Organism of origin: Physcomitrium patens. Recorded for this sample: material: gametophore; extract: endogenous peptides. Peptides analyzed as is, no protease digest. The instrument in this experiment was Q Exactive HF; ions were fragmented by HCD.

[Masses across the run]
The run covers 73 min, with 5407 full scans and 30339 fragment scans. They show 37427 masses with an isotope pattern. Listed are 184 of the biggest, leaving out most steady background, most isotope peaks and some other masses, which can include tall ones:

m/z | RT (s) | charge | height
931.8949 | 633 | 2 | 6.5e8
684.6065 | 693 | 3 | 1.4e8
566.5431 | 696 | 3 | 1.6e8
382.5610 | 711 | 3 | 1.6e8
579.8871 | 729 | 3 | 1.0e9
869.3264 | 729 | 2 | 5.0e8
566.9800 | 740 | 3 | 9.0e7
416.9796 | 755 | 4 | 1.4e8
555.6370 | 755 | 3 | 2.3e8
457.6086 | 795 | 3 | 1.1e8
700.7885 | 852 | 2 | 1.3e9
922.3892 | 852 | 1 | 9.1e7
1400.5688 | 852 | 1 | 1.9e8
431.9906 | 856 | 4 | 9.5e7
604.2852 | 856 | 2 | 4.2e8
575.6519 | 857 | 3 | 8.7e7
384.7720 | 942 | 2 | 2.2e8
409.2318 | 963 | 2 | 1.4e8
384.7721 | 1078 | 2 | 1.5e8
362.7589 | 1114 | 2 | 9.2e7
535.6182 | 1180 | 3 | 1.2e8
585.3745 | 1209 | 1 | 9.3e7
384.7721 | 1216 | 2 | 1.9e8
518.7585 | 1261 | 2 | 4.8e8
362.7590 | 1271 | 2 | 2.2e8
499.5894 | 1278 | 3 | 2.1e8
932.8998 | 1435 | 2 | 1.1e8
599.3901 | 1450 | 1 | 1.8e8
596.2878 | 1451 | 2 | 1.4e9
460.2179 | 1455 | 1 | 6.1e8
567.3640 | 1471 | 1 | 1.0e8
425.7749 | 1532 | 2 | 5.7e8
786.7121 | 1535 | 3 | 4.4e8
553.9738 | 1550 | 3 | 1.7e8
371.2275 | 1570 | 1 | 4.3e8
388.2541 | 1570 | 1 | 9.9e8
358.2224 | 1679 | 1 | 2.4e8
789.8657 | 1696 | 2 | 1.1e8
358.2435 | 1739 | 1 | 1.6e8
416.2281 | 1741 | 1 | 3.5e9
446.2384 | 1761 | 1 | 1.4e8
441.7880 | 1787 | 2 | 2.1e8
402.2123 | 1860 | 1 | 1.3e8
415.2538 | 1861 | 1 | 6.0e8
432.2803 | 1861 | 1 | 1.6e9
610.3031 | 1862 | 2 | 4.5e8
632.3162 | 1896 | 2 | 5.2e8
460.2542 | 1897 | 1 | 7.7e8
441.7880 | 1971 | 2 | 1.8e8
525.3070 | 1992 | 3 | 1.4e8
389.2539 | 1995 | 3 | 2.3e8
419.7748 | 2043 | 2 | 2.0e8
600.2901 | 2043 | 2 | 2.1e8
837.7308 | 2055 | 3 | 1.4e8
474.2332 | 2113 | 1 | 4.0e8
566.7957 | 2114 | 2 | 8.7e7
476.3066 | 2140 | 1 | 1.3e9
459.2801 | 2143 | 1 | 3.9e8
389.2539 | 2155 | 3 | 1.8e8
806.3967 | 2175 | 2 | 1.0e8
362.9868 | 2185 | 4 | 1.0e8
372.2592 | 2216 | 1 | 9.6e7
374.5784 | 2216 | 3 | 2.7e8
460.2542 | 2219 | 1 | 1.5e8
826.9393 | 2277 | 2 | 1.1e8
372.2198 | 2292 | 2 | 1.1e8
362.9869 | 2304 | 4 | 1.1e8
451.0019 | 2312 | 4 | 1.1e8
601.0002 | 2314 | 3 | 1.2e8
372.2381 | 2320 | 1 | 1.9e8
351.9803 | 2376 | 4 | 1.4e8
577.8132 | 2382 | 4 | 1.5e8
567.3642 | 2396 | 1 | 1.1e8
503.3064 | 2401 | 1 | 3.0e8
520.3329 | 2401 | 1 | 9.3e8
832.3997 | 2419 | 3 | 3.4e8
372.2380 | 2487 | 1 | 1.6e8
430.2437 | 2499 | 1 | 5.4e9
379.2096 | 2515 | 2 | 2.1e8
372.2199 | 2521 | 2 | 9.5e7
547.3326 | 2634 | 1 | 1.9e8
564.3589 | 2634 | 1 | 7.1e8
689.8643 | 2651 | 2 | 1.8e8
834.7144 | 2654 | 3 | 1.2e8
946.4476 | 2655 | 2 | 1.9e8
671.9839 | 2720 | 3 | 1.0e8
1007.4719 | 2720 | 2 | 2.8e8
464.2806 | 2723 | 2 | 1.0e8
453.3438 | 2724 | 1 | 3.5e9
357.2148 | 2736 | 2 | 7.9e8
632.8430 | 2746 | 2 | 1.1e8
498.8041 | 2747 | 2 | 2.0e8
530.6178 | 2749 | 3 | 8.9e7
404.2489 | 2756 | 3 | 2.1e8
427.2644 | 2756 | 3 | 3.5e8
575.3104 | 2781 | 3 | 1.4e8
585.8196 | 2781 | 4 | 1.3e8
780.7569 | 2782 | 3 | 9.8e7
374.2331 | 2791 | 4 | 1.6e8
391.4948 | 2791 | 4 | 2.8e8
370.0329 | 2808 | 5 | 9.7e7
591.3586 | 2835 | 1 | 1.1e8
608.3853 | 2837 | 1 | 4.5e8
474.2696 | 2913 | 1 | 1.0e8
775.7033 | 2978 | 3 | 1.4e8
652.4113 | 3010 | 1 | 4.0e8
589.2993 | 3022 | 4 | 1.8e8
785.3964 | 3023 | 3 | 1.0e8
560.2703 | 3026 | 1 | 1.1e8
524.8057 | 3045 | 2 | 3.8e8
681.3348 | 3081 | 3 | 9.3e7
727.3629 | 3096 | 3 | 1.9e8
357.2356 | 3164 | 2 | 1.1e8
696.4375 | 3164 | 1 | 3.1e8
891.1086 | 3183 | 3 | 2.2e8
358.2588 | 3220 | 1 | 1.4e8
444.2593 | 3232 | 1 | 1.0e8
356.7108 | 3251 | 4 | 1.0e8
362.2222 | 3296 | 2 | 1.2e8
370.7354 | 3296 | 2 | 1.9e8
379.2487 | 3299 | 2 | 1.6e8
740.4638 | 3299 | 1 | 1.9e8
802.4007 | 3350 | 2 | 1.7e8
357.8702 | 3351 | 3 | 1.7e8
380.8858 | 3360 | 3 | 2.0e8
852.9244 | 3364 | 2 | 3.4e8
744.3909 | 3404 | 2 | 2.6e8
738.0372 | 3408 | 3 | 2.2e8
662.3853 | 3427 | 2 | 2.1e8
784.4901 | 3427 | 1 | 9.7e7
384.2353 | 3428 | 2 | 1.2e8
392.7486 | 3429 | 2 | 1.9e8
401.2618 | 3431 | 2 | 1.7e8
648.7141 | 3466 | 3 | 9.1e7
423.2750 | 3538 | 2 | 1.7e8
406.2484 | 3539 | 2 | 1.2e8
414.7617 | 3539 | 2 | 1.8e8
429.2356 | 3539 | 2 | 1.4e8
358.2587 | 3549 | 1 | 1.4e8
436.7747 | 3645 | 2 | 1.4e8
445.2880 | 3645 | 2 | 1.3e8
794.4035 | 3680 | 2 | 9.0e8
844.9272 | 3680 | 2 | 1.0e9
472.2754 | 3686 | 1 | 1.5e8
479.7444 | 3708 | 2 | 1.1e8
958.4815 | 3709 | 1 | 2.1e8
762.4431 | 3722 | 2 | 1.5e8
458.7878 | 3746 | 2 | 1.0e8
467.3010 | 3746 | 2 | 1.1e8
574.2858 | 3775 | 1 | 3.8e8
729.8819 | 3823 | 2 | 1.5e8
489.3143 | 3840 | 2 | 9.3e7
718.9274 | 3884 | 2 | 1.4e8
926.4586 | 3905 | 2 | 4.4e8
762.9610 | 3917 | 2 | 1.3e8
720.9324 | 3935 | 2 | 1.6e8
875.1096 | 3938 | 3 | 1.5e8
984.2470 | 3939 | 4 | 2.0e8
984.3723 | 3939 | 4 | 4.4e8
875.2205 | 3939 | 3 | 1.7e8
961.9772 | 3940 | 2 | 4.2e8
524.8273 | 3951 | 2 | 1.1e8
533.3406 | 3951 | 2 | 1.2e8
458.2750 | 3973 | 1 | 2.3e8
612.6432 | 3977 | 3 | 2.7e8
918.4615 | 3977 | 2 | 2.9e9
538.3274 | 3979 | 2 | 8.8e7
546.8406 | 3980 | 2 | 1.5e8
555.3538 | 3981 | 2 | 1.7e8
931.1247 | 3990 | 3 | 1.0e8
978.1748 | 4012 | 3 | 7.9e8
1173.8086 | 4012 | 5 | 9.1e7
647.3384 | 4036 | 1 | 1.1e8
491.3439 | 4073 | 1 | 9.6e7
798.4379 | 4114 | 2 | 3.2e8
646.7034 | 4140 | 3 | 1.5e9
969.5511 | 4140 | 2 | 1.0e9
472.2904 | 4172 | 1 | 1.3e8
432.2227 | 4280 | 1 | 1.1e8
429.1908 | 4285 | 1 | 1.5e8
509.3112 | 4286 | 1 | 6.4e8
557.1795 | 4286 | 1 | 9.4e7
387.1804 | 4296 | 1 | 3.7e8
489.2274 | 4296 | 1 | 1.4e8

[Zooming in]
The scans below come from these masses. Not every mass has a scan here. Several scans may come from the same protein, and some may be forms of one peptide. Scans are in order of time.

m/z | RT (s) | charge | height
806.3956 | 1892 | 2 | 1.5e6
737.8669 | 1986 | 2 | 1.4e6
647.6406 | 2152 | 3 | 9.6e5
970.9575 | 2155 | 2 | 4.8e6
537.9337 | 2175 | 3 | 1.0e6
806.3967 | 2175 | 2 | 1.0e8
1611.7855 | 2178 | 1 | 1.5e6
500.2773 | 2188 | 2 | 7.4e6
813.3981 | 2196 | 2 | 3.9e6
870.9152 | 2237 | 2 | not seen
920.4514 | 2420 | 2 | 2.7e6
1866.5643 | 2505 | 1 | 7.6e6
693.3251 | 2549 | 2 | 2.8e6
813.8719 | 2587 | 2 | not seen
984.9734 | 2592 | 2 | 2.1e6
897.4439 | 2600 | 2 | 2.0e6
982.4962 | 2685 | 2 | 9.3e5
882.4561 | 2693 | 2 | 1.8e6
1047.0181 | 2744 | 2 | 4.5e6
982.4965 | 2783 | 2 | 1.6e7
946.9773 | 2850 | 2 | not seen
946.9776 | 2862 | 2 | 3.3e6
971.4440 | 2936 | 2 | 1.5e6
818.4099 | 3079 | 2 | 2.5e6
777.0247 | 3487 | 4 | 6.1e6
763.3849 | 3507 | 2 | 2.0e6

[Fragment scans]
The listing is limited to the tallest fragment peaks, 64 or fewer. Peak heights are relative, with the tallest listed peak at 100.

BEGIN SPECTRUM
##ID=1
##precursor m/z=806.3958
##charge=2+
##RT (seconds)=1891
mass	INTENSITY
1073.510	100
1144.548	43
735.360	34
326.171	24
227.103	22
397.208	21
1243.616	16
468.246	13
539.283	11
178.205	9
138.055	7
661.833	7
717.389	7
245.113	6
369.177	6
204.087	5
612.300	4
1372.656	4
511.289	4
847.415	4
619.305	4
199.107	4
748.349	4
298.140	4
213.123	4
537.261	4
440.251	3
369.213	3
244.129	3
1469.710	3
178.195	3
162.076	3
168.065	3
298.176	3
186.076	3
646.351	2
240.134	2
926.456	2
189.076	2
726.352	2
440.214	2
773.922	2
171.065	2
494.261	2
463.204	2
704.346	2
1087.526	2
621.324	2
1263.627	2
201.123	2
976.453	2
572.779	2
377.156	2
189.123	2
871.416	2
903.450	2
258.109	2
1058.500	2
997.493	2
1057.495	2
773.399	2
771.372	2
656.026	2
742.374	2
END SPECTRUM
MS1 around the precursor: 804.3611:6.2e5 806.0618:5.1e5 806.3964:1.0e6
Best hit: AAPEVAPEVESREVE, very high
Peaks accounted for:
  199.107 PE-CO internal
  227.103 PE internal
  240.134 b(3)
  298.140 APE internal
  326.171 PEV internal
  369.177 b(4)
  397.208 APEV internal
  440.251 a(5)
  468.246 b(5)
  494.261 PEVAP internal
  511.289 a(6)
  537.261 y(9)++
  539.283 b(6)
  572.779 y(10)++
  619.305 y(5)
  726.352 y(13)-H2O++
  735.360 y(13)++
  748.349 y(6)
  847.415 y(7)
  976.453 y(8)
  1073.510 y(9)
  1144.548 y(10)
  1243.616 y(11)
  1372.656 y(12)
  1469.710 y(13)

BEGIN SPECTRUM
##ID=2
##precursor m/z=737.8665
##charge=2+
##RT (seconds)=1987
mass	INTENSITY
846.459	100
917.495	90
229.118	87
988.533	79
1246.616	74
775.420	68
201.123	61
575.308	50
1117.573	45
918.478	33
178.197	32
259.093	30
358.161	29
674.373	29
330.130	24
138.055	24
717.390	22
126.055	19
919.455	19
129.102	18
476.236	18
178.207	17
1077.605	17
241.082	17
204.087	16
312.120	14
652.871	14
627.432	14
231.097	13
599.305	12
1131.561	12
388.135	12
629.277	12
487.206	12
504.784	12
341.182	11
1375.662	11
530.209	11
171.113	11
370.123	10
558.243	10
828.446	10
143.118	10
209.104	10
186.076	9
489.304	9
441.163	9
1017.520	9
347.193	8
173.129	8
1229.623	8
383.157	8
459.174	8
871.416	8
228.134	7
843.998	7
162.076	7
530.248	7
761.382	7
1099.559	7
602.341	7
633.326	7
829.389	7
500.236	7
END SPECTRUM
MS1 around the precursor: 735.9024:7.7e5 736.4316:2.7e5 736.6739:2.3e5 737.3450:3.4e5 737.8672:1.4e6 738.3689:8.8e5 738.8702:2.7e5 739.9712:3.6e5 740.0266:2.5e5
Best hit: VEEEAAATVVEEAK, very high
Peaks accounted for:
  129.102 y(1)-H2O
  201.123 a(2)
  229.118 b(2)
  231.097 EE-CO internal
  241.082 EE-H2O internal
  259.093 EE internal
  312.120 EEA-H2O internal
  330.130 EEA internal
  347.193 y(3)
  358.161 b(3)
  370.123 EEE-H2O internal
  388.135 EEE internal
  459.174 EEEA internal
  476.236 y(4)
  487.206 b(4)
  530.248 a(5)
  558.243 b(5)
  575.308 y(5)
  629.277 b(6)
  674.373 y(6)
  775.420 y(7)
  828.446 y(8)-H2O
  846.459 y(8)
  917.495 y(9)
  988.533 y(10)
  1099.559 y(11)-H2O
  1117.573 y(11)
  1246.616 y(12)
  1375.662 y(13)

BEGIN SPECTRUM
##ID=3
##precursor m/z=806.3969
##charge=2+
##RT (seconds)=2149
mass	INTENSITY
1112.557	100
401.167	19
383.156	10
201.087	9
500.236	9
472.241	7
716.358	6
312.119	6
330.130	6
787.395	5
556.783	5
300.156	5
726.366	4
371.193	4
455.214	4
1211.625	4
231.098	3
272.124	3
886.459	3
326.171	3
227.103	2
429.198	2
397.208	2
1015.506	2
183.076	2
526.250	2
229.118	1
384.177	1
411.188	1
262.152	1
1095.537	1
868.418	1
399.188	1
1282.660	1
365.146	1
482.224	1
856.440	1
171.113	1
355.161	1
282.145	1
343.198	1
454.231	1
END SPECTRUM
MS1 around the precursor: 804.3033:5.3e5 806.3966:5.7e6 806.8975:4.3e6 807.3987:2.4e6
Best hit: EAEAVPEVAPEVESR, very high
Peaks accounted for:
  171.113 AV internal
  183.076 b(2)-H2O
  201.087 b(2)
  227.103 PE internal
  229.118 EV internal
  262.152 y(2)
  272.124 AEA internal
  282.145 EAV-H2O internal
  300.156 EAV internal
  312.119 b(3)-H2O
  326.171 VPE internal
  330.130 b(3)
  371.193 AEAV internal
  383.156 b(4)-H2O
  397.208 EAVP internal
  401.167 b(4)
  455.214 PEVE internal
  472.241 a(5)
  482.224 b(5)-H2O
  500.236 b(5)
  556.783 y(10)++
  716.358 y(6)
  787.395 y(7)
  886.459 y(8)
  1015.506 y(9)
  1095.537 y(10)-NH3
  1112.557 y(10)
  1211.625 y(11)
  1282.660 y(12)

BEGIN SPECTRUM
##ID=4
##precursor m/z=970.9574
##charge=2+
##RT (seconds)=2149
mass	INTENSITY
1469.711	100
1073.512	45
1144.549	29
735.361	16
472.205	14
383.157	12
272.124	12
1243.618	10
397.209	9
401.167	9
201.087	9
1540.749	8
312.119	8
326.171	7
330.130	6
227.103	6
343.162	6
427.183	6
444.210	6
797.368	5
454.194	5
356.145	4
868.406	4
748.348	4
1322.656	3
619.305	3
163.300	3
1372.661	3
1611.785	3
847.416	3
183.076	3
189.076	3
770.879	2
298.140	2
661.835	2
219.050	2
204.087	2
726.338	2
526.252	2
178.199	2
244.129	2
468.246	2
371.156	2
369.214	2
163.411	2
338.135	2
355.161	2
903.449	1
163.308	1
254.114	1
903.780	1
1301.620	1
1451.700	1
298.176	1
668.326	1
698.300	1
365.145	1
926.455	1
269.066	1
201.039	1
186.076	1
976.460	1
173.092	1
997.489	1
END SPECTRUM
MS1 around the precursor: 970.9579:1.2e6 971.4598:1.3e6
Against scan 1, the neutral mass is about 329.12 Da heavier. Shared peaks include scan 1's y(7), y(8), y(9), y(10), y(11), y(12), y(13) and y(13)++. Moved by the same mass: that scan's b(4) to 698.300 (b(7) here), b(5) to 797.368 (b(8) here), b(6) to 868.406 (b(9) here).
Best hit: EAEAAPEVAPEVESREVE, very high
Peaks accounted for:
  173.092 a(2)
  183.076 b(2)-H2O
  201.087 b(2)
  227.103 PE internal
  254.114 AEA-H2O internal
  272.124 AEA internal
  298.140 APE internal
  312.119 b(3)-H2O
  326.171 PEV internal
  330.130 b(3)
  343.162 AEAA internal
  383.157 b(4)-H2O
  397.209 APEV internal
  401.167 b(4)
  444.210 a(5)
  454.194 b(5)-H2O
  472.205 b(5)
  619.305 y(5)
  698.300 b(7)
  735.361 y(13)++
  748.348 y(6)
  770.879 y(14)++
  797.368 b(8)
  847.416 y(7)
  868.406 b(9)
  976.460 y(8)
  1073.512 y(9)
  1144.549 y(10)
  1243.618 y(11)
  1372.661 y(12)
  1451.700 y(13)-H2O
  1469.711 y(13)
  1540.749 y(14)
  1611.785 y(15)

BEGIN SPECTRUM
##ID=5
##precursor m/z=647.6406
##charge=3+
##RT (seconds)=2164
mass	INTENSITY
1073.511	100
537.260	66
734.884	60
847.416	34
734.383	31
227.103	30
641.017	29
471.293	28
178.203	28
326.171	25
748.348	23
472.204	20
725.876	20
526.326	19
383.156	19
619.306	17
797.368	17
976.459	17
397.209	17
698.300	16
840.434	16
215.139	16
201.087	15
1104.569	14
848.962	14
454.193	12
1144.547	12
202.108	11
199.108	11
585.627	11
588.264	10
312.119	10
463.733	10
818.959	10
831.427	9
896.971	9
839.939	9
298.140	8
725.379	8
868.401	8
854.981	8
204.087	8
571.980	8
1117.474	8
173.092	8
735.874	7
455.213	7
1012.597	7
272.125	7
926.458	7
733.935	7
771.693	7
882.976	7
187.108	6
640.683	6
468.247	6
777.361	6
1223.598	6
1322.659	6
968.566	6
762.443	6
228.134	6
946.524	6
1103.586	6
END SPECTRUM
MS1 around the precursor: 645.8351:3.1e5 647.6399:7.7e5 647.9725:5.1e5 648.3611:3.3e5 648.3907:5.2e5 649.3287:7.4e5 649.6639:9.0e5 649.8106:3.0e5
Same neutral mass as scan 4, in a different charge state and at about the same time. The peaks in common include that scan's b(8), b(9), y(5), y(6), y(7), y(8), y(9) and y(10).
Best hit: EAEAAPEVAPEVESREVE, very high
Peaks accounted for:
  173.092 a(2)
  201.087 b(2)
  272.125 AEA internal
  298.140 APE internal
  312.119 b(3)-H2O
  326.171 PEV internal
  383.156 b(4)-H2O
  397.209 APEV internal
  454.193 b(5)-H2O
  455.213 PEVE internal
  472.204 b(5)
  537.260 y(9)++
  619.306 y(5)
  698.300 b(7)
  748.348 y(6)
  797.368 b(8)
  847.416 y(7)
  868.401 b(9)
  976.459 y(8)
  1073.511 y(9)
  1144.547 y(10)

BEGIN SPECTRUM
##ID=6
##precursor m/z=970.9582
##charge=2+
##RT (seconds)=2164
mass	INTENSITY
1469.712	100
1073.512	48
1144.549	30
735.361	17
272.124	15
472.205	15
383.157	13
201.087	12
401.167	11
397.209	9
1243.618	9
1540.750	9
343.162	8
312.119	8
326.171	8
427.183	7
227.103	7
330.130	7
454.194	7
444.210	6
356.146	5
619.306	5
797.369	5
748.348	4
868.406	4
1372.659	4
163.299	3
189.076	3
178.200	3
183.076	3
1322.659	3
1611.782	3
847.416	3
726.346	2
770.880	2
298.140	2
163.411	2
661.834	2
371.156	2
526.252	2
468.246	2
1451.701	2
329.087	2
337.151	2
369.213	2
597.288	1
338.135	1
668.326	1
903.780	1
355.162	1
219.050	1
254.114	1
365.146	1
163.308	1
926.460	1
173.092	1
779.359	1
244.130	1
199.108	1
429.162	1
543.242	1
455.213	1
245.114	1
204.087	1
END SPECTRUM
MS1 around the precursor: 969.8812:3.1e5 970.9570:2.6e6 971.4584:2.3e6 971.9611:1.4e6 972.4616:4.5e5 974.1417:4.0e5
The same precursor as scan 4 and at about the same time. The peaks in common include scan 4's y(10), y(11), y(12), y(13), y(13)++, y(14), y(14)++ and y(15).
Best hit: EAEAAPEVAPEVESREVE, very high
Peaks accounted for:
  173.092 a(2)
  183.076 b(2)-H2O
  199.108 PE-CO internal
  201.087 b(2)
  227.103 PE internal
  254.114 AEA-H2O internal
  272.124 AEA internal
  298.140 APE internal
  312.119 b(3)-H2O
  326.171 PEV internal
  330.130 b(3)
  343.162 AEAA internal
  383.157 b(4)-H2O
  397.209 APEV internal
  401.167 b(4)
  444.210 a(5)
  454.194 b(5)-H2O
  455.213 PEVE internal
  472.205 b(5)
  619.306 y(5)
  735.361 y(13)++
  748.348 y(6)
  770.880 y(14)++
  779.359 b(8)-H2O
  797.369 b(8)
  847.416 y(7)
  868.406 b(9)
  1073.512 y(9)
  1144.549 y(10)
  1243.618 y(11)
  1372.659 y(12)
  1451.701 y(13)-H2O
  1469.712 y(13)
  1540.750 y(14)
  1611.782 y(15)

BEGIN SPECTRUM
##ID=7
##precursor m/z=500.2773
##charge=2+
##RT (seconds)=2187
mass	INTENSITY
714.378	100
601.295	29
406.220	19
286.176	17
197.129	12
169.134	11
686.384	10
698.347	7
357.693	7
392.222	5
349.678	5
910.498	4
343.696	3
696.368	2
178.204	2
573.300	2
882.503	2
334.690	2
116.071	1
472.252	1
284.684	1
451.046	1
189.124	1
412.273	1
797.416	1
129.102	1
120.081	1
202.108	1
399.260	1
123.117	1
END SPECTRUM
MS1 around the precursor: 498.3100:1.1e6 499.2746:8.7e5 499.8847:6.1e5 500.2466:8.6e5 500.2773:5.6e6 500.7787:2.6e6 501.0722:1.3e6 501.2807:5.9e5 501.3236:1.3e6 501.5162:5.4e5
Best hit: SREVELPVA, high
Peaks accounted for:
  169.134 PV-CO internal
  189.124 y(2)
  197.129 PV internal
  286.176 y(3)
  357.693 b(6)++
  399.260 y(4)
  406.220 b(7)++
  472.252 b(4)
  573.300 a(5)
  601.295 b(5)
  686.384 a(6)
  696.368 b(6)-H2O
  714.378 b(6)
  882.503 a(8)
  910.498 b(8)

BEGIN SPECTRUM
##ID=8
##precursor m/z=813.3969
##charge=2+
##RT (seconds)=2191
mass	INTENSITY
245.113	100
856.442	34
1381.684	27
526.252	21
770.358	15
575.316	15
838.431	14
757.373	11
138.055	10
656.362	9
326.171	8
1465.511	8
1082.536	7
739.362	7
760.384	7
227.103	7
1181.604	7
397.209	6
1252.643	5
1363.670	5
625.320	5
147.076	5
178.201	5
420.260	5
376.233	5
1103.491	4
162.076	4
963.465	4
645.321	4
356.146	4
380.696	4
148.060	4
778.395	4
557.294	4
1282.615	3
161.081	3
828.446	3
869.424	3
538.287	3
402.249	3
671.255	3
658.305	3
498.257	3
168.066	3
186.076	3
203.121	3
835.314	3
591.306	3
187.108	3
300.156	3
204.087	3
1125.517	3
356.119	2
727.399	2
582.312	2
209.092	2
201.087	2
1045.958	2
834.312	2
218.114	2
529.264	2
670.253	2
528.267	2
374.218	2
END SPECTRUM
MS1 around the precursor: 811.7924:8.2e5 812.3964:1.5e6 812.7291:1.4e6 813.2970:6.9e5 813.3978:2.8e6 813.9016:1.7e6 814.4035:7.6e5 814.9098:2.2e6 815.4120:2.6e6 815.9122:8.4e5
Best hit: EAKEAEVVPEVAEPE, very high
Peaks accounted for:
  148.060 y(1)
  201.087 b(2)
  227.103 y(2)-H2O
  245.113 y(2)
  300.156 AEV internal
  326.171 VPE internal
  356.146 y(3)-H2O
  397.209 PEVA internal
  526.252 y(5)-H2O
  529.264 b(5)
  591.306 b(11)++
  658.305 b(6)
  739.362 b(7)-H2O
  757.373 b(7)
  770.358 y(7)
  828.446 a(8)
  838.431 b(8)-H2O
  856.442 b(8)
  869.424 y(8)
  1082.536 b(10)
  1181.604 b(11)
  1252.643 b(12)
  1363.670 b(13)-H2O
  1381.684 b(13)

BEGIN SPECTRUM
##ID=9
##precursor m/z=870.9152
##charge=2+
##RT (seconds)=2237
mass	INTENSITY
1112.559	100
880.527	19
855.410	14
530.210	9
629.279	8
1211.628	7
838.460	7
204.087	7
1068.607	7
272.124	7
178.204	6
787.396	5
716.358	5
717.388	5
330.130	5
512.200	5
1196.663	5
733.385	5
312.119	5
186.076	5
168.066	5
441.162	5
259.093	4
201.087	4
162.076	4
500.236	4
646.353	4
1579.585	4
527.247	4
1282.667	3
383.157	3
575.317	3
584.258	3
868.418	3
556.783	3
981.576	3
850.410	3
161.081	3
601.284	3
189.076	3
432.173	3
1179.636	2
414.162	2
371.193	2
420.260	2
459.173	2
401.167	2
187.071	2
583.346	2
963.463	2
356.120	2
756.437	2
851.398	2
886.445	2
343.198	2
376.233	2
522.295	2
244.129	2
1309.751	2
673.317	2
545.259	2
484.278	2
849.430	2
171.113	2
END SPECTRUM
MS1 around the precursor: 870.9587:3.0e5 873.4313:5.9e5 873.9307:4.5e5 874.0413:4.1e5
Compared with scan 3, the neutral mass is about 129.04 Da heavier. Shared peaks include that scan's y(6), y(7), y(10), y(10)++, y(11) and y(12). Shifted by that mass: scan 3's b(2) to 330.130 (b(3) here), b(3) to 459.173 (b(4) here), b(4) to 530.210 (b(5) here), b(5) to 629.279 (b(6) here).
Best hit: EEAEAVPEVAPEVESR, high
Peaks accounted for:
  171.113 AV internal
  201.087 EA internal
  259.093 b(2)
  272.124 AEA internal
  312.119 b(3)-H2O
  330.130 b(3)
  371.193 AEAV internal
  401.167 EAEA internal
  441.162 b(4)-H2O
  459.173 b(4)
  512.200 b(5)-H2O
  530.210 b(5)
  556.783 y(10)++
  601.284 a(6)
  629.279 b(6)
  716.358 y(6)
  787.396 y(7)
  1112.559 y(10)
  1211.628 y(11)
  1282.667 y(12)

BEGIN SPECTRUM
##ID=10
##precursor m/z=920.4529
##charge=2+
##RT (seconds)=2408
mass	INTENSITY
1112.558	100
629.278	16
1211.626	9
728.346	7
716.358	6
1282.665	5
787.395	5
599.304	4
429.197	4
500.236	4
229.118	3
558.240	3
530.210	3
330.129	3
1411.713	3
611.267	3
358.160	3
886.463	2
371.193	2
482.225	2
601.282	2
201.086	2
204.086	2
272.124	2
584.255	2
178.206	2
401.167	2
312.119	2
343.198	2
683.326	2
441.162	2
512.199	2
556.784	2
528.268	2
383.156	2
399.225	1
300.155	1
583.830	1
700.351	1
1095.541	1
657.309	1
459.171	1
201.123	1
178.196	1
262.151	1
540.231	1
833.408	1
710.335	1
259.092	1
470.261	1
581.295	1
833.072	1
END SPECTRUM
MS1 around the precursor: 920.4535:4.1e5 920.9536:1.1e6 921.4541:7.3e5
Against scan 9, this peptide measures about 99.08 Da heavier. The peaks in common include scan 9's y(6), y(7), y(10), y(10)++, y(11) and y(12). Shifted by that mass: that scan's b(2) to 358.160 (b(3) here), b(3) to 429.197 (b(4) here), b(4) to 558.240 (b(5) here), b(5) to 629.278 (b(6) here), b(6) to 728.346 (b(7) here).
Best hit: VEEAEAVPEVAPEVESR, very high
Peaks accounted for:
  201.086 EA internal
  201.123 a(2)
  229.118 b(2)
  259.092 EE internal
  262.151 y(2)
  272.124 AEA internal
  300.155 EAV internal
  312.119 EEA-H2O internal
  330.129 EEA internal
  358.160 b(3)
  371.193 AEAV internal
  401.167 EAEA internal
  429.197 b(4)
  459.171 EEAE internal
  540.231 b(5)-H2O
  556.784 y(10)++
  558.240 b(5)
  601.282 a(6)
  611.267 b(6)-H2O
  629.278 b(6)
  700.351 a(7)
  710.335 b(7)-H2O
  716.358 y(6)
  728.346 b(7)
  787.395 y(7)
  886.463 y(8)
  1095.541 y(10)-NH3
  1112.558 y(10)
  1211.626 y(11)
  1282.665 y(12)
  1411.713 y(13)

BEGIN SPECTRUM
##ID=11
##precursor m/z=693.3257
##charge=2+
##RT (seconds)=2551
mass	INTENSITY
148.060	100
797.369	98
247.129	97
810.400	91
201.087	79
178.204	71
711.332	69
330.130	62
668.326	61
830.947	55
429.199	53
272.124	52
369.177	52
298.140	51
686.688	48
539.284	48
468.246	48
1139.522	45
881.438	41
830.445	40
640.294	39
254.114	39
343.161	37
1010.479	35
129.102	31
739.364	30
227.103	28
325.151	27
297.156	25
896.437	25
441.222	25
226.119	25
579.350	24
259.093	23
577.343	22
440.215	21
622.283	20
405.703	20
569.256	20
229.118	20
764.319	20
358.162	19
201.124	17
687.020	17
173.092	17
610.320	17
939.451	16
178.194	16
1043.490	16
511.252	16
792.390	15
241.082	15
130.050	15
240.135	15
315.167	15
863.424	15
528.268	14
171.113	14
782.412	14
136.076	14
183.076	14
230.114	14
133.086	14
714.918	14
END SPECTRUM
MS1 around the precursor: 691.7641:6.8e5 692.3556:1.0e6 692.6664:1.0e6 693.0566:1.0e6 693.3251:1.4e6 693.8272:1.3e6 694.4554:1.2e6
Best hit: EAAAPEAAVAEEVE, very high
Peaks accounted for:
  130.050 y(1)-H2O
  148.060 y(1)
  171.113 AV internal
  173.092 a(2)
  183.076 b(2)-H2O
  201.087 b(2)
  227.103 PE internal
  229.118 y(2)-H2O
  240.135 AAP internal
  241.082 EE-H2O internal
  247.129 y(2)
  254.114 b(3)-H2O
  259.093 EE internal
  272.124 b(3)
  298.140 APE internal
  315.167 a(4)
  325.151 b(4)-H2O
  330.130 AEE internal
  343.161 b(4)
  358.162 y(3)-H2O
  369.177 AAPE internal
  429.199 VAEE internal
  440.215 b(5)
  468.246 PEAAV internal
  539.284 PEAAVA internal
  569.256 b(6)
  622.283 b(7)-H2O
  640.294 b(7)
  711.332 b(8)
  792.390 b(9)-H2O
  810.400 b(9)
  863.424 b(10)-H2O
  881.438 b(10)
  1010.479 b(11)
  1043.490 y(10)
  1139.522 b(12)

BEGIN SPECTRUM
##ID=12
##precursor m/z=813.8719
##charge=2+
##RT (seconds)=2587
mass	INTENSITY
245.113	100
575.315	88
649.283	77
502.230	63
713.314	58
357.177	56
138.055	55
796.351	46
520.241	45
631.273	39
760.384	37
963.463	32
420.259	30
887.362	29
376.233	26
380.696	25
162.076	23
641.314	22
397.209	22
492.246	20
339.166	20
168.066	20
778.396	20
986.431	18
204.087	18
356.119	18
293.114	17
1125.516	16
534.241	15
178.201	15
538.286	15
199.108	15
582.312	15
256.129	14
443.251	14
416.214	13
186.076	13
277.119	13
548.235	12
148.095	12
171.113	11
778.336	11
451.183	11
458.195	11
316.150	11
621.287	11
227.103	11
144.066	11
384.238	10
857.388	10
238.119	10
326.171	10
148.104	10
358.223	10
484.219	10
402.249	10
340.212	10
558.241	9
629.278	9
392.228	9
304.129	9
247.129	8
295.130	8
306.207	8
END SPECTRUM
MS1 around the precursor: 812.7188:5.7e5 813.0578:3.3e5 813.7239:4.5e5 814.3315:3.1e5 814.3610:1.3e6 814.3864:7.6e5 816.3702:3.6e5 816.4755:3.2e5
Best hit: EEVEEAEAVPEVAPE, high
Peaks accounted for:
  227.103 y(2)-H2O
  245.113 y(2)
  316.150 y(3)
  397.209 y(4)-H2O
  641.314 y(6)
  887.362 b(8)
  986.431 b(9)

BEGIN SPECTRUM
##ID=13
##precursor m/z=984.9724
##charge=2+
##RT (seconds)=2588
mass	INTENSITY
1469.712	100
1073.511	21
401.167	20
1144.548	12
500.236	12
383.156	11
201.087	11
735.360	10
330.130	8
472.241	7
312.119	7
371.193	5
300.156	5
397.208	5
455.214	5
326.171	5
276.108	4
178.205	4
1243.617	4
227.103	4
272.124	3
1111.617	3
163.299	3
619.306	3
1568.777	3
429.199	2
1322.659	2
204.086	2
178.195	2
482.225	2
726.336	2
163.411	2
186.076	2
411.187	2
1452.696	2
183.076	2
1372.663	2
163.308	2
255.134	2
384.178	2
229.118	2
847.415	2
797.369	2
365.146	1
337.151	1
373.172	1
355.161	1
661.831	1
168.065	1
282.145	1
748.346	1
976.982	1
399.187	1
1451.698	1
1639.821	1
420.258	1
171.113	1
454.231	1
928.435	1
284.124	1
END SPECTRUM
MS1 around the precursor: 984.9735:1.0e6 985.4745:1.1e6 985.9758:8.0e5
Compared with scan 3, the neutral mass is about 357.15 Da heavier. The peaks in common include scan 3's b(2), b(3), b(4) and b(5). Moved by the same mass: scan 3's y(2) to 619.306 (y(5) here), y(6) to 1073.511 (y(9) here), y(7) to 1144.548 (y(10) here), y(8) to 1243.617 (y(11) here), y(9) to 1372.663 (y(12) here).
Best hit: EAEAVPEVAPEVESREVE, very high
Peaks accounted for:
  171.113 AV internal
  183.076 b(2)-H2O
  201.087 b(2)
  227.103 PE internal
  229.118 y(2)-H2O
  272.124 AEA internal
  282.145 EAV-H2O internal
  300.156 EAV internal
  312.119 b(3)-H2O
  326.171 VPE internal
  330.130 b(3)
  371.193 AEAV internal
  373.172 a(4)
  383.156 b(4)-H2O
  397.208 EAVP internal
  401.167 b(4)
  455.214 PEVE internal
  472.241 a(5)
  482.225 b(5)-H2O
  500.236 b(5)
  619.306 y(5)
  726.336 b(7)
  735.360 y(13)++
  748.346 y(6)
  847.415 y(7)
  1073.511 y(9)
  1144.548 y(10)
  1243.617 y(11)
  1372.663 y(12)
  1451.698 y(13)-H2O
  1452.696 y(13)-NH3
  1469.712 y(13)
  1568.777 y(14)
  1639.821 y(15)

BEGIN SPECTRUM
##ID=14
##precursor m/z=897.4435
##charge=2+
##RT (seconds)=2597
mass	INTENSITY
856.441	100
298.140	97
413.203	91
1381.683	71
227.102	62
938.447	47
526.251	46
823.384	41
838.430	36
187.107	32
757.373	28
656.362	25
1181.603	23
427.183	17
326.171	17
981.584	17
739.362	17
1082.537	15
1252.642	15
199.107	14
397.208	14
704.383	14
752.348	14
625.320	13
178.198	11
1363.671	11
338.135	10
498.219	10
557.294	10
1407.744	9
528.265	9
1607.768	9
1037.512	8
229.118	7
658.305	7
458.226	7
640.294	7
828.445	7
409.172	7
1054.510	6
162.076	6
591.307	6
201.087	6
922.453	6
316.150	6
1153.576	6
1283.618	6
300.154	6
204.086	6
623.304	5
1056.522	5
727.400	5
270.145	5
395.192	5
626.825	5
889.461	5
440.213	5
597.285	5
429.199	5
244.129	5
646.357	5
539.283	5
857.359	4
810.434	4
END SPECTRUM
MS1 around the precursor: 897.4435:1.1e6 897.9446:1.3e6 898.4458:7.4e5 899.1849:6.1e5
Relative to scan 8, this peptide measures about 168.09 Da heavier. Shared peaks include that scan's b(6), b(7), b(8), b(10), b(11), b(11)++, b(12) and b(13). Shifted by that mass: that scan's y(1) to 316.150 (y(3) here), y(2) to 413.203 (y(4) here), y(7) to 938.447 (y(9) here), y(8) to 1037.512 (y(10) here).
Best hit: EAKEAEVVPEVAEPEAP, very high
Peaks accounted for:
  187.107 y(2)
  199.107 PE-CO internal
  201.087 b(2)
  227.102 PE internal
  229.118 EV internal
  298.140 y(3)-H2O
  300.154 AEV internal
  316.150 y(3)
  326.171 VPE internal
  395.192 y(4)-H2O
  397.208 PEVA internal
  413.203 y(4)
  427.183 AEPE internal
  429.199 EAEV internal
  440.213 b(4)-H2O
  458.226 b(4)
  526.251 PEVAE internal
  591.307 b(11)++
  623.304 PEVAEP internal
  626.825 b(12)++
  640.294 b(6)-H2O
  658.305 b(6)
  739.362 b(7)-H2O
  757.373 b(7)
  823.384 y(8)-H2O
  828.445 a(8)
  838.430 b(8)-H2O
  856.441 b(8)
  938.447 y(9)
  1037.512 y(10)
  1082.537 b(10)
  1181.603 b(11)
  1252.642 b(12)
  1363.671 b(13)-H2O
  1381.683 b(13)
  1607.768 b(15)

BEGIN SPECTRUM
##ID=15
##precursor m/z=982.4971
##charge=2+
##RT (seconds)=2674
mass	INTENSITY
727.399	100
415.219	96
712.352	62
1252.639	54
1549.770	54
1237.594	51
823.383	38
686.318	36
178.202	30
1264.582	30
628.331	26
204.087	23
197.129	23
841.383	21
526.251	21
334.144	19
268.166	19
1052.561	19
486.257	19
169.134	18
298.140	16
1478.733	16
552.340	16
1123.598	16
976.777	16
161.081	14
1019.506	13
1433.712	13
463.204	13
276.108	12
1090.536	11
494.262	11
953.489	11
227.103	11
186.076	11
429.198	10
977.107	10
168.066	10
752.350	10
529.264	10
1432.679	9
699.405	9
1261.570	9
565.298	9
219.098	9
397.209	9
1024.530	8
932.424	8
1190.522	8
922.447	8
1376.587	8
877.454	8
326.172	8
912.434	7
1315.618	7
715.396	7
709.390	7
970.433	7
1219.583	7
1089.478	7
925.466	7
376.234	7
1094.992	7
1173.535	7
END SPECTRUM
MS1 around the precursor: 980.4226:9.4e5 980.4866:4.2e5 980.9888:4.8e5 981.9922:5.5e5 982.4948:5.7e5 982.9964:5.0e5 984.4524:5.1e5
Best hit: AKEAEVVPEVAEPEAPVAE, very high
Peaks accounted for:
  169.134 VP-CO internal
  197.129 VP internal
  219.098 y(2)
  227.103 PE internal
  268.166 APV internal
  298.140 AEP internal
  326.172 VPE internal
  397.209 y(4)-H2O
  415.219 y(4)
  429.198 EAEV internal
  486.257 y(5)
  494.262 PEAPV internal
  526.251 PEVAE internal
  529.264 b(5)
  565.298 PEAPVA internal
  628.331 b(6)
  699.405 a(7)
  709.390 b(7)-H2O
  712.352 y(7)
  727.399 b(7)
  823.383 y(8)-H2O
  912.434 y(9)
  953.489 b(9)
  1052.561 b(10)
  1123.598 b(11)
  1219.583 y(12)-H2O
  1237.594 y(12)
  1252.639 b(12)
  1478.733 b(14)
  1549.770 b(15)

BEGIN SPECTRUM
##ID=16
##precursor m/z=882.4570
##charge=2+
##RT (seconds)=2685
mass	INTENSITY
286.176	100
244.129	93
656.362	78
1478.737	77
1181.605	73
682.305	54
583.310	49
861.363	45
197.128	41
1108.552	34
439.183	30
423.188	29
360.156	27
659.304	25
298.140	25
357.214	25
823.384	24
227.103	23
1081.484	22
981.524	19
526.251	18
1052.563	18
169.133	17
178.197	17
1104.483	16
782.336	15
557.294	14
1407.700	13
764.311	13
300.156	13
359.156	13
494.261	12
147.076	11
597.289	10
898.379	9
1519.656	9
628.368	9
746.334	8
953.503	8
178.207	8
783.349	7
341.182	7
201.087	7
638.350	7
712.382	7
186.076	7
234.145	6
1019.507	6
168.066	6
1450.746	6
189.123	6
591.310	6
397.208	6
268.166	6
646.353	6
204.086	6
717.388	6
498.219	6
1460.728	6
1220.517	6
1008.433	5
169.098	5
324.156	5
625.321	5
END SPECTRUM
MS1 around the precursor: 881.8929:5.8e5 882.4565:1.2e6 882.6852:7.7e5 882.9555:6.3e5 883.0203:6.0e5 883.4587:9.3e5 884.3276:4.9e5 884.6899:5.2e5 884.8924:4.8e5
Best hit: KEAEVVPEVAEPEAPVA, very high
Peaks accounted for:
  169.098 AP internal
  169.133 VP-CO internal
  189.123 y(2)
  197.128 VP internal
  201.087 EA internal
  227.103 PE internal
  268.166 y(3)-H2O
  286.176 y(3)
  298.140 AEP internal
  300.156 AEV internal
  357.214 y(4)
  397.208 PEVA internal
  494.261 PEAPV internal
  526.251 PEVAE internal
  557.294 b(5)
  583.310 y(6)
  591.310 b(11)++
  628.368 a(6)
  638.350 b(6)-H2O
  656.362 b(6)
  981.524 b(9)
  1052.563 b(10)
  1108.552 y(11)
  1181.605 b(11)
  1407.700 b(13)
  1450.746 a(14)
  1460.728 b(14)-H2O
  1478.737 b(14)

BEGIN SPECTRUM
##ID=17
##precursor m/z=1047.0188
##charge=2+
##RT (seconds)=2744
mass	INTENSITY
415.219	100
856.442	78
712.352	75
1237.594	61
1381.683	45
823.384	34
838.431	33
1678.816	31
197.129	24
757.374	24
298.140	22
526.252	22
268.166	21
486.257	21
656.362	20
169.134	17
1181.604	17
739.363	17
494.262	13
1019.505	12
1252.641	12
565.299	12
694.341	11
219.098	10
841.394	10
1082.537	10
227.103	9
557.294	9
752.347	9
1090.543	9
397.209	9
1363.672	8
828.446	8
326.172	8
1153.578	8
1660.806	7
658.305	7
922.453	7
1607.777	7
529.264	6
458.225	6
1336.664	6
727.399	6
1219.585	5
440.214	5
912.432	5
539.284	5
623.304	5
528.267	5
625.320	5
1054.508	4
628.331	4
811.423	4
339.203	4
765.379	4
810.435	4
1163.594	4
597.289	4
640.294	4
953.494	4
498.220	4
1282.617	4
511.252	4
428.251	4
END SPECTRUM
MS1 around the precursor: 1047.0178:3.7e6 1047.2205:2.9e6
Compared with scan 15, this peptide measures about 129.04 Da heavier. Shared peaks include scan 15's y(2), y(4), y(5), y(7), y(9) and y(12). Shifted by that mass: that scan's b(5) to 658.305 (b(6) here), b(6) to 757.374 (b(7) here), b(7) to 856.442 (b(8) here), b(9) to 1082.537 (b(10) here), b(10) to 1181.604 (b(11) here).
Best hit: EAKEAEVVPEVAEPEAPVAE, very high
Peaks accounted for:
  169.134 VP-CO internal
  197.129 VP internal
  219.098 y(2)
  227.103 PE internal
  268.166 APV internal
  298.140 AEP internal
  326.172 VPE internal
  339.203 APVA internal
  397.209 y(4)-H2O
  415.219 y(4)
  440.214 b(4)-H2O
  458.225 b(4)
  486.257 y(5)
  494.262 PEAPV internal
  511.252 b(5)-H2O
  526.252 PEVAE internal
  529.264 b(5)
  565.299 PEAPVA internal
  597.289 y(6)-H2O
  623.304 PEVAEP internal
  640.294 b(6)-H2O
  658.305 b(6)
  694.341 y(7)-H2O
  712.352 y(7)
  739.363 b(7)-H2O
  757.374 b(7)
  823.384 y(8)-H2O
  828.446 a(8)
  838.431 b(8)-H2O
  841.394 y(8)
  856.442 b(8)
  912.432 y(9)
  953.494 b(9)
  1082.537 b(10)
  1163.594 b(11)-H2O
  1181.604 b(11)
  1219.585 y(12)-H2O
  1237.594 y(12)
  1252.641 b(12)
  1336.664 y(13)
  1363.672 b(13)-H2O
  1381.683 b(13)
  1607.777 b(15)
  1660.806 b(16)-H2O
  1678.816 b(16)

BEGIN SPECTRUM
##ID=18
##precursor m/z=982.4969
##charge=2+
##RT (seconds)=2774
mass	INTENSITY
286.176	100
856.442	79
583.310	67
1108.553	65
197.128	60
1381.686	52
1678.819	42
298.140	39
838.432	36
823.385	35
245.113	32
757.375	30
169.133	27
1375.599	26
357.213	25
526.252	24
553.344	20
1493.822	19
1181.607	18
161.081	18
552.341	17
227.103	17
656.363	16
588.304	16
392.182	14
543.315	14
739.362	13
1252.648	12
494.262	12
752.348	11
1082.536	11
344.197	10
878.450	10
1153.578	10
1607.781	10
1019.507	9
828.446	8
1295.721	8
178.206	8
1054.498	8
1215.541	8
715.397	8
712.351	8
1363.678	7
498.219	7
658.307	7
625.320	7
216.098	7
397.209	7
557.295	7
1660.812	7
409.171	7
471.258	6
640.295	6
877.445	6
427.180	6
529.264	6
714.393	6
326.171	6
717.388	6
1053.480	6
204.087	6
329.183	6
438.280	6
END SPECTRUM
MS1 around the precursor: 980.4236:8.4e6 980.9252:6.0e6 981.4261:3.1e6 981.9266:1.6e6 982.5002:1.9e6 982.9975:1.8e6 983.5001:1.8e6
Compared with scan 17, this peptide measures about 129.04 Da lighter. The peaks in common include that scan's b(7), b(8), b(10), b(11), b(12), b(13), b(15) and b(16). Moved by the same mass: scan 17's b(4) to 329.183 (b(3) here), y(4) to 286.176 (y(3) here), y(5) to 357.213 (y(4) here), y(7) to 583.310 (y(6) here), y(8) to 712.351 (y(7) here).
Best hit: EAKEAEVVPEVAEPEAPVA, very high
Peaks accounted for:
  169.133 VP-CO internal
  197.128 VP internal
  227.103 PE internal
  286.176 y(3)
  298.140 AEP internal
  326.171 VPE internal
  329.183 b(3)
  357.213 y(4)
  397.209 PEVA internal
  427.180 AEPE internal
  494.262 PEAPV internal
  526.252 PEVAE internal
  529.264 b(5)
  583.310 y(6)
  640.295 b(6)-H2O
  658.307 b(6)
  712.351 y(7)
  739.362 b(7)-H2O
  757.375 b(7)
  828.446 a(8)
  838.432 b(8)-H2O
  856.442 b(8)
  1082.536 b(10)
  1108.553 y(11)
  1181.607 b(11)
  1252.648 b(12)
  1363.678 b(13)-H2O
  1381.686 b(13)
  1607.781 b(15)
  1660.812 b(16)-H2O
  1678.819 b(16)

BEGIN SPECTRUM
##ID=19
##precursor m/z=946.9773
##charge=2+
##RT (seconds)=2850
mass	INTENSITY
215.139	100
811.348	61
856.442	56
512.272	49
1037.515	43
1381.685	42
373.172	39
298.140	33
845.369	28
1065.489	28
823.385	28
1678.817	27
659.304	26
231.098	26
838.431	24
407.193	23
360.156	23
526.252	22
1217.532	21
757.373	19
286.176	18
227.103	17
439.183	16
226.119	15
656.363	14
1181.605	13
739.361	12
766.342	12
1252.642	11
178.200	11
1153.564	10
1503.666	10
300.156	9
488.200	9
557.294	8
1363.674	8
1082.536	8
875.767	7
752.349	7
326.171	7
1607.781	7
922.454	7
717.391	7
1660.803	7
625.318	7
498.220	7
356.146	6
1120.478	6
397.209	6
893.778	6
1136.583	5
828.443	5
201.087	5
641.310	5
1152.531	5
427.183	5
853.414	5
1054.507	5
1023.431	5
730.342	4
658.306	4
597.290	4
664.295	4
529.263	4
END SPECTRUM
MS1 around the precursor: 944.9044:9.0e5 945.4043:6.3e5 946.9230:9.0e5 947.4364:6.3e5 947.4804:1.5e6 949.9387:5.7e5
Against scan 18, this peptide measures about 71.04 Da lighter. The peaks in common include that scan's b(7), b(8), b(10), b(11), b(12), b(13), b(15) and b(16). Shifted by that mass: that scan's y(3) to 215.139 (y(2) here), y(4) to 286.176 (y(3) here), y(6) to 512.272 (y(5) here), y(7) to 641.310 (y(6) here), y(11) to 1037.515 (y(10) here).
Best hit: EAKEAEVVPEVAEPEAPV, very high
Peaks accounted for:
  201.087 b(2)
  215.139 y(2)
  227.103 PE internal
  286.176 y(3)
  298.140 AEP internal
  300.156 AEV internal
  326.171 VPE internal
  356.146 EPE internal
  397.209 y(4)-H2O
  427.183 AEPE internal
  512.272 y(5)
  526.252 PEVAE internal
  529.263 b(5)
  641.310 y(6)
  658.306 b(6)
  739.361 b(7)-H2O
  757.373 b(7)
  828.443 a(8)
  838.431 b(8)-H2O
  856.442 b(8)
  922.454 y(9)-H2O
  1037.515 y(10)
  1082.536 b(10)
  1136.583 y(11)
  1181.605 b(11)
  1252.642 b(12)
  1363.674 b(13)-H2O
  1381.685 b(13)
  1607.781 b(15)
  1660.803 b(16)-H2O
  1678.817 b(16)

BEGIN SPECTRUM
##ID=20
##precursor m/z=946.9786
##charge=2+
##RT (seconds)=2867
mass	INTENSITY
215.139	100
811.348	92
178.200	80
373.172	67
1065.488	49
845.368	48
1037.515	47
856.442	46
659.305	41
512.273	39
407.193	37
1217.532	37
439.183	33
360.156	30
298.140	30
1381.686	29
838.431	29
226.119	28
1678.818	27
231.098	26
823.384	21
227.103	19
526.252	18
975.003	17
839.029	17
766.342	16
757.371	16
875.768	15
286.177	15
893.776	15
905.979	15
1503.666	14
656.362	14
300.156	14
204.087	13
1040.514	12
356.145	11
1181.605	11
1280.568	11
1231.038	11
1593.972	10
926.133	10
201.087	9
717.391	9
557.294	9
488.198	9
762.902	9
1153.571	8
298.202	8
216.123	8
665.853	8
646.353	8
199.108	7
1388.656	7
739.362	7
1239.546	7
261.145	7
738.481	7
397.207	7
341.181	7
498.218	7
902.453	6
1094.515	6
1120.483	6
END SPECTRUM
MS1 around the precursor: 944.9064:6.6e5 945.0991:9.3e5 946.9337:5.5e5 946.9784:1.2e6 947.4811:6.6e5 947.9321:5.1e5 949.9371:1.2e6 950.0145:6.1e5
The same precursor as scan 19 and at about the same time. The peaks in common include scan 19's b(8), b(11), b(13), b(16), y(2), y(3), y(5) and y(10).
Best hit: EAKEAEVVPEVAEPEAPV, high
Peaks accounted for:
  201.087 b(2)
  215.139 y(2)
  286.177 y(3)
  298.140 AEP internal
  300.156 AEV internal
  356.145 EPE internal
  397.207 y(4)-H2O
  512.273 y(5)
  526.252 PEVAE internal
  739.362 b(7)-H2O
  757.371 b(7)
  838.431 b(8)-H2O
  856.442 b(8)
  1037.515 y(10)
  1181.605 b(11)
  1381.686 b(13)
  1678.818 b(16)

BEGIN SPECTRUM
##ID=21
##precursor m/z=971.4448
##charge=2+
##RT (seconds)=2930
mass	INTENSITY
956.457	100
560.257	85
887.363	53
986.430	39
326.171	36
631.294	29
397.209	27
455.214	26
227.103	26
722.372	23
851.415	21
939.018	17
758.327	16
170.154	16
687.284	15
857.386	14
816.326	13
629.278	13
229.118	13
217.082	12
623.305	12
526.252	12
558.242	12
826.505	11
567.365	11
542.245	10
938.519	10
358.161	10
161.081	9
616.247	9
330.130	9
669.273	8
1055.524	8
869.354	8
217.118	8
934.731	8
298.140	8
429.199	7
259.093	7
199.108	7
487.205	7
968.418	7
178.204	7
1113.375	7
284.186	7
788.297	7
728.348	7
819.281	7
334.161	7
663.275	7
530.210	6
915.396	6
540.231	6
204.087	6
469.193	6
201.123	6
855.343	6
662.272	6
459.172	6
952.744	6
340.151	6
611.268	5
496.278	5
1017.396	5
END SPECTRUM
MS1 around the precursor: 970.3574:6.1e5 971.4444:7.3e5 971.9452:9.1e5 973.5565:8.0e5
Compared with scan 12, this peptide measures about 315.15 Da heavier. Shared peaks include that scan's b(8) and b(9). Moved by the same mass: scan 12's y(2) to 560.257 (y(5) here), y(3) to 631.294 (y(6) here), y(6) to 956.457 (y(9) here).
Best hit: EEVEEAEAVPEVAPEVES, very high
Peaks accounted for:
  199.108 PE-CO internal
  201.123 EV-CO internal
  217.082 y(2)-H2O
  227.103 PE internal
  229.118 EV internal
  259.093 b(2)
  298.140 APE internal
  326.171 VPE internal
  330.130 EEA internal
  334.161 y(3)
  340.151 b(3)-H2O
  358.161 b(3)
  397.209 EAVP internal
  429.199 VEEA internal
  455.214 PEVE internal
  459.172 EEAE internal
  469.193 b(4)-H2O
  487.205 b(4)
  542.245 y(5)-H2O
  560.257 y(5)
  616.247 b(5)
  623.305 PEVAPE internal
  631.294 y(6)
  669.273 b(6)-H2O
  687.284 b(6)
  816.326 b(7)
  869.354 b(8)-H2O
  887.363 b(8)
  956.457 y(9)
  968.418 b(9)-H2O
  986.430 b(9)
  1055.524 y(10)

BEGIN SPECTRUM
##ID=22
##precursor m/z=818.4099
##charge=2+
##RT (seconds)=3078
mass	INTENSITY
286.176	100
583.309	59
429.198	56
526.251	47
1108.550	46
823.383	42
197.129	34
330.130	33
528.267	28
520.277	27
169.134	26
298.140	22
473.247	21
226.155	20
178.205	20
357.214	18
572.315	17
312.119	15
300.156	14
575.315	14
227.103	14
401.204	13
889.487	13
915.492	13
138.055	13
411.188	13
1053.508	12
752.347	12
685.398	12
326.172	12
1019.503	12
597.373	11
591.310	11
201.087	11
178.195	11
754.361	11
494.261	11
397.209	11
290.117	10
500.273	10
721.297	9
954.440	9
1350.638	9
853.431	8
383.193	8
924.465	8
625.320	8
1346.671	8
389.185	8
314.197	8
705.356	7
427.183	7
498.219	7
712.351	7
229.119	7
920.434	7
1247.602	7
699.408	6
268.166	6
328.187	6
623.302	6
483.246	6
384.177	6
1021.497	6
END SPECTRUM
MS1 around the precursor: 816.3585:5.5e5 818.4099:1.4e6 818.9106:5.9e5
Relative to scan 16, this peptide measures about 128.09 Da lighter. Recurring here: that scan's y(3), y(4), y(6) and y(11). Moved by the same mass: scan 16's b(5) to 429.198 (b(4) here), b(6) to 528.267 (b(5) here), b(9) to 853.431 (b(8) here), b(10) to 924.465 (b(9) here), b(11) to 1053.508 (b(10) here).
Best hit: EAEVVPEVAEPEAPVA, very high
Peaks accounted for:
  169.134 VP-CO internal
  197.129 VP internal
  201.087 b(2)
  227.103 PE internal
  229.119 EV internal
  268.166 y(3)-H2O
  286.176 y(3)
  298.140 AEP internal
  300.156 AEV internal
  312.119 b(3)-H2O
  326.172 VPE internal
  328.187 EVV internal
  330.130 b(3)
  357.214 y(4)
  397.209 PEVA internal
  401.204 a(4)
  411.188 b(4)-H2O
  427.183 AEPE internal
  429.198 b(4)
  494.261 PEAPV internal
  500.273 a(5)
  526.251 PEVAE internal
  528.267 b(5)
  583.309 y(6)
  623.302 PEVAEP internal
  625.320 b(6)
  712.351 y(7)
  754.361 b(7)
  853.431 b(8)
  924.465 b(9)
  1053.508 b(10)
  1108.550 y(11)
  1350.638 b(13)

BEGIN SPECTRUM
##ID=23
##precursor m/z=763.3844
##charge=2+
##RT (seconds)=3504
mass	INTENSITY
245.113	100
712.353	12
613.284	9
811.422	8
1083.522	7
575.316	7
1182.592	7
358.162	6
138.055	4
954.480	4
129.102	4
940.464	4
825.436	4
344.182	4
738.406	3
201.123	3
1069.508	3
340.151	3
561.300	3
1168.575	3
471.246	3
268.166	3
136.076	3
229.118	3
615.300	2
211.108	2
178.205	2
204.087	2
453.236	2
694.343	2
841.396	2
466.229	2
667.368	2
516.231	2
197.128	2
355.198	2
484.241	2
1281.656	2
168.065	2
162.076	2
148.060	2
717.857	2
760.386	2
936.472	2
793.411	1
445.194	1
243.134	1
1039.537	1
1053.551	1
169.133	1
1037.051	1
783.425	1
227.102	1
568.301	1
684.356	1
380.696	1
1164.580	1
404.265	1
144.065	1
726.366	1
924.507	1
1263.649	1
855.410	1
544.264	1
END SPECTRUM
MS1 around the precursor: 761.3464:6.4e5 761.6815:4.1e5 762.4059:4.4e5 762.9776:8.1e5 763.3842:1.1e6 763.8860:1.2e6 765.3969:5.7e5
Best hit: EVELPVASEEVVPE, very high
Peaks accounted for:
  148.060 y(1)
  169.133 PV-CO internal
  197.128 PV internal
  201.123 a(2)
  211.108 b(2)-H2O
  227.102 y(2)-H2O
  229.118 b(2)
  243.134 EL internal
  245.113 y(2)
  268.166 PVA internal
  340.151 b(3)-H2O
  344.182 y(3)
  355.198 PVAS internal
  358.162 b(3)
  445.194 SEEV internal
  453.236 b(4)-H2O
  471.246 b(4)
  484.241 PVASE internal
  568.301 b(5)
  613.284 PVASEE internal
  667.368 b(6)
  738.406 b(7)
  825.436 b(8)
  841.396 y(8)-H2O
  936.472 b(9)-H2O
  940.464 y(9)-H2O
  954.480 b(9)
  1083.522 b(10)
  1164.580 b(11)-H2O
  1182.592 b(11)
  1263.649 b(12)-H2O
  1281.656 b(12)

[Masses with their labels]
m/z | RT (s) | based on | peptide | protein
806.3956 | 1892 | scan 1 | AAPEVAPEVESREVE | Uncharacterized protein (A0A2K1IQN4)
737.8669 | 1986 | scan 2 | VEEEAAATVVEEAK | Uncharacterized protein (A0A2K1IQN4)
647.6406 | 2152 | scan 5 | EAEAAPEVAPEVESREVE | Uncharacterized protein (A0A2K1IQN4)
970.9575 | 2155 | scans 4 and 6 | EAEAAPEVAPEVESREVE | Uncharacterized protein (A0A2K1IQN4)
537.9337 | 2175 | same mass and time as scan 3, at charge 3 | EAEAVPEVAPEVESR | Uncharacterized protein (A0A2K1IQN4)
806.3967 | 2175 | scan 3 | EAEAVPEVAPEVESR | Uncharacterized protein (A0A2K1IQN4)
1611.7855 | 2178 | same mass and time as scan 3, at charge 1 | EAEAVPEVAPEVESR | Uncharacterized protein (A0A2K1IQN4)
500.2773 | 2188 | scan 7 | SREVELPVA | Uncharacterized protein (A0A2K1IQN4)
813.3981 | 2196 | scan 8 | EAKEAEVVPEVAEPE | Uncharacterized protein (A0A2K1IQN4)
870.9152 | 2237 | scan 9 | EEAEAVPEVAPEVESR | Uncharacterized protein (A0A2K1IQN4)
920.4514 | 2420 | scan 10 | VEEAEAVPEVAPEVESR | Uncharacterized protein (A0A2K1IQN4)
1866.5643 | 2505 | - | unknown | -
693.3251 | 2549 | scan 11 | EAAAPEAAVAEEVE | Uncharacterized protein (A0A2K1IQN4)
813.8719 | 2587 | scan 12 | EEVEEAEAVPEVAPE | Uncharacterized protein (A0A2K1IQN4)
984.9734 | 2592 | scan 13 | EAEAVPEVAPEVESREVE | Uncharacterized protein (A0A2K1IQN4)
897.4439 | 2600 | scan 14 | EAKEAEVVPEVAEPEAP | Uncharacterized protein (A0A2K1IQN4)
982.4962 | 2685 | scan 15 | AKEAEVVPEVAEPEAPVAE | Uncharacterized protein (A0A2K1IQN4)
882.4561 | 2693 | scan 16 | KEAEVVPEVAEPEAPVA | Uncharacterized protein (A0A2K1IQN4)
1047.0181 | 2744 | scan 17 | EAKEAEVVPEVAEPEAPVAE | Uncharacterized protein (A0A2K1IQN4)
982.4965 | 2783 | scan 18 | EAKEAEVVPEVAEPEAPVA | Uncharacterized protein (A0A2K1IQN4)
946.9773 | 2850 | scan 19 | EAKEAEVVPEVAEPEAPV | Uncharacterized protein (A0A2K1IQN4)
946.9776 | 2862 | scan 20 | EAKEAEVVPEVAEPEAPV | Uncharacterized protein (A0A2K1IQN4)
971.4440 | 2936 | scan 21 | EEVEEAEAVPEVAPEVES | Uncharacterized protein (A0A2K1IQN4)
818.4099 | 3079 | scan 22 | EAEVVPEVAEPEAPVA | Uncharacterized protein (A0A2K1IQN4)
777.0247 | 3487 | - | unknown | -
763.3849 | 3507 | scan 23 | EVELPVASEEVVPE | Uncharacterized protein (A0A2K1IQN4)

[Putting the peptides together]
- Scans 1, 2, 3, 4, 5, 6, 7, 8, 9, 10, 11, 12, 13, 14, 15, 16, 17, 18, 19, 20, 21, 22 and 23: 20 peptides of Uncharacterized protein (PHYPA_025712, A0A2K1IQN4). These scans cover residues 861-880, 894-922, 974-987 and 1004-1035 of its 3556 residues.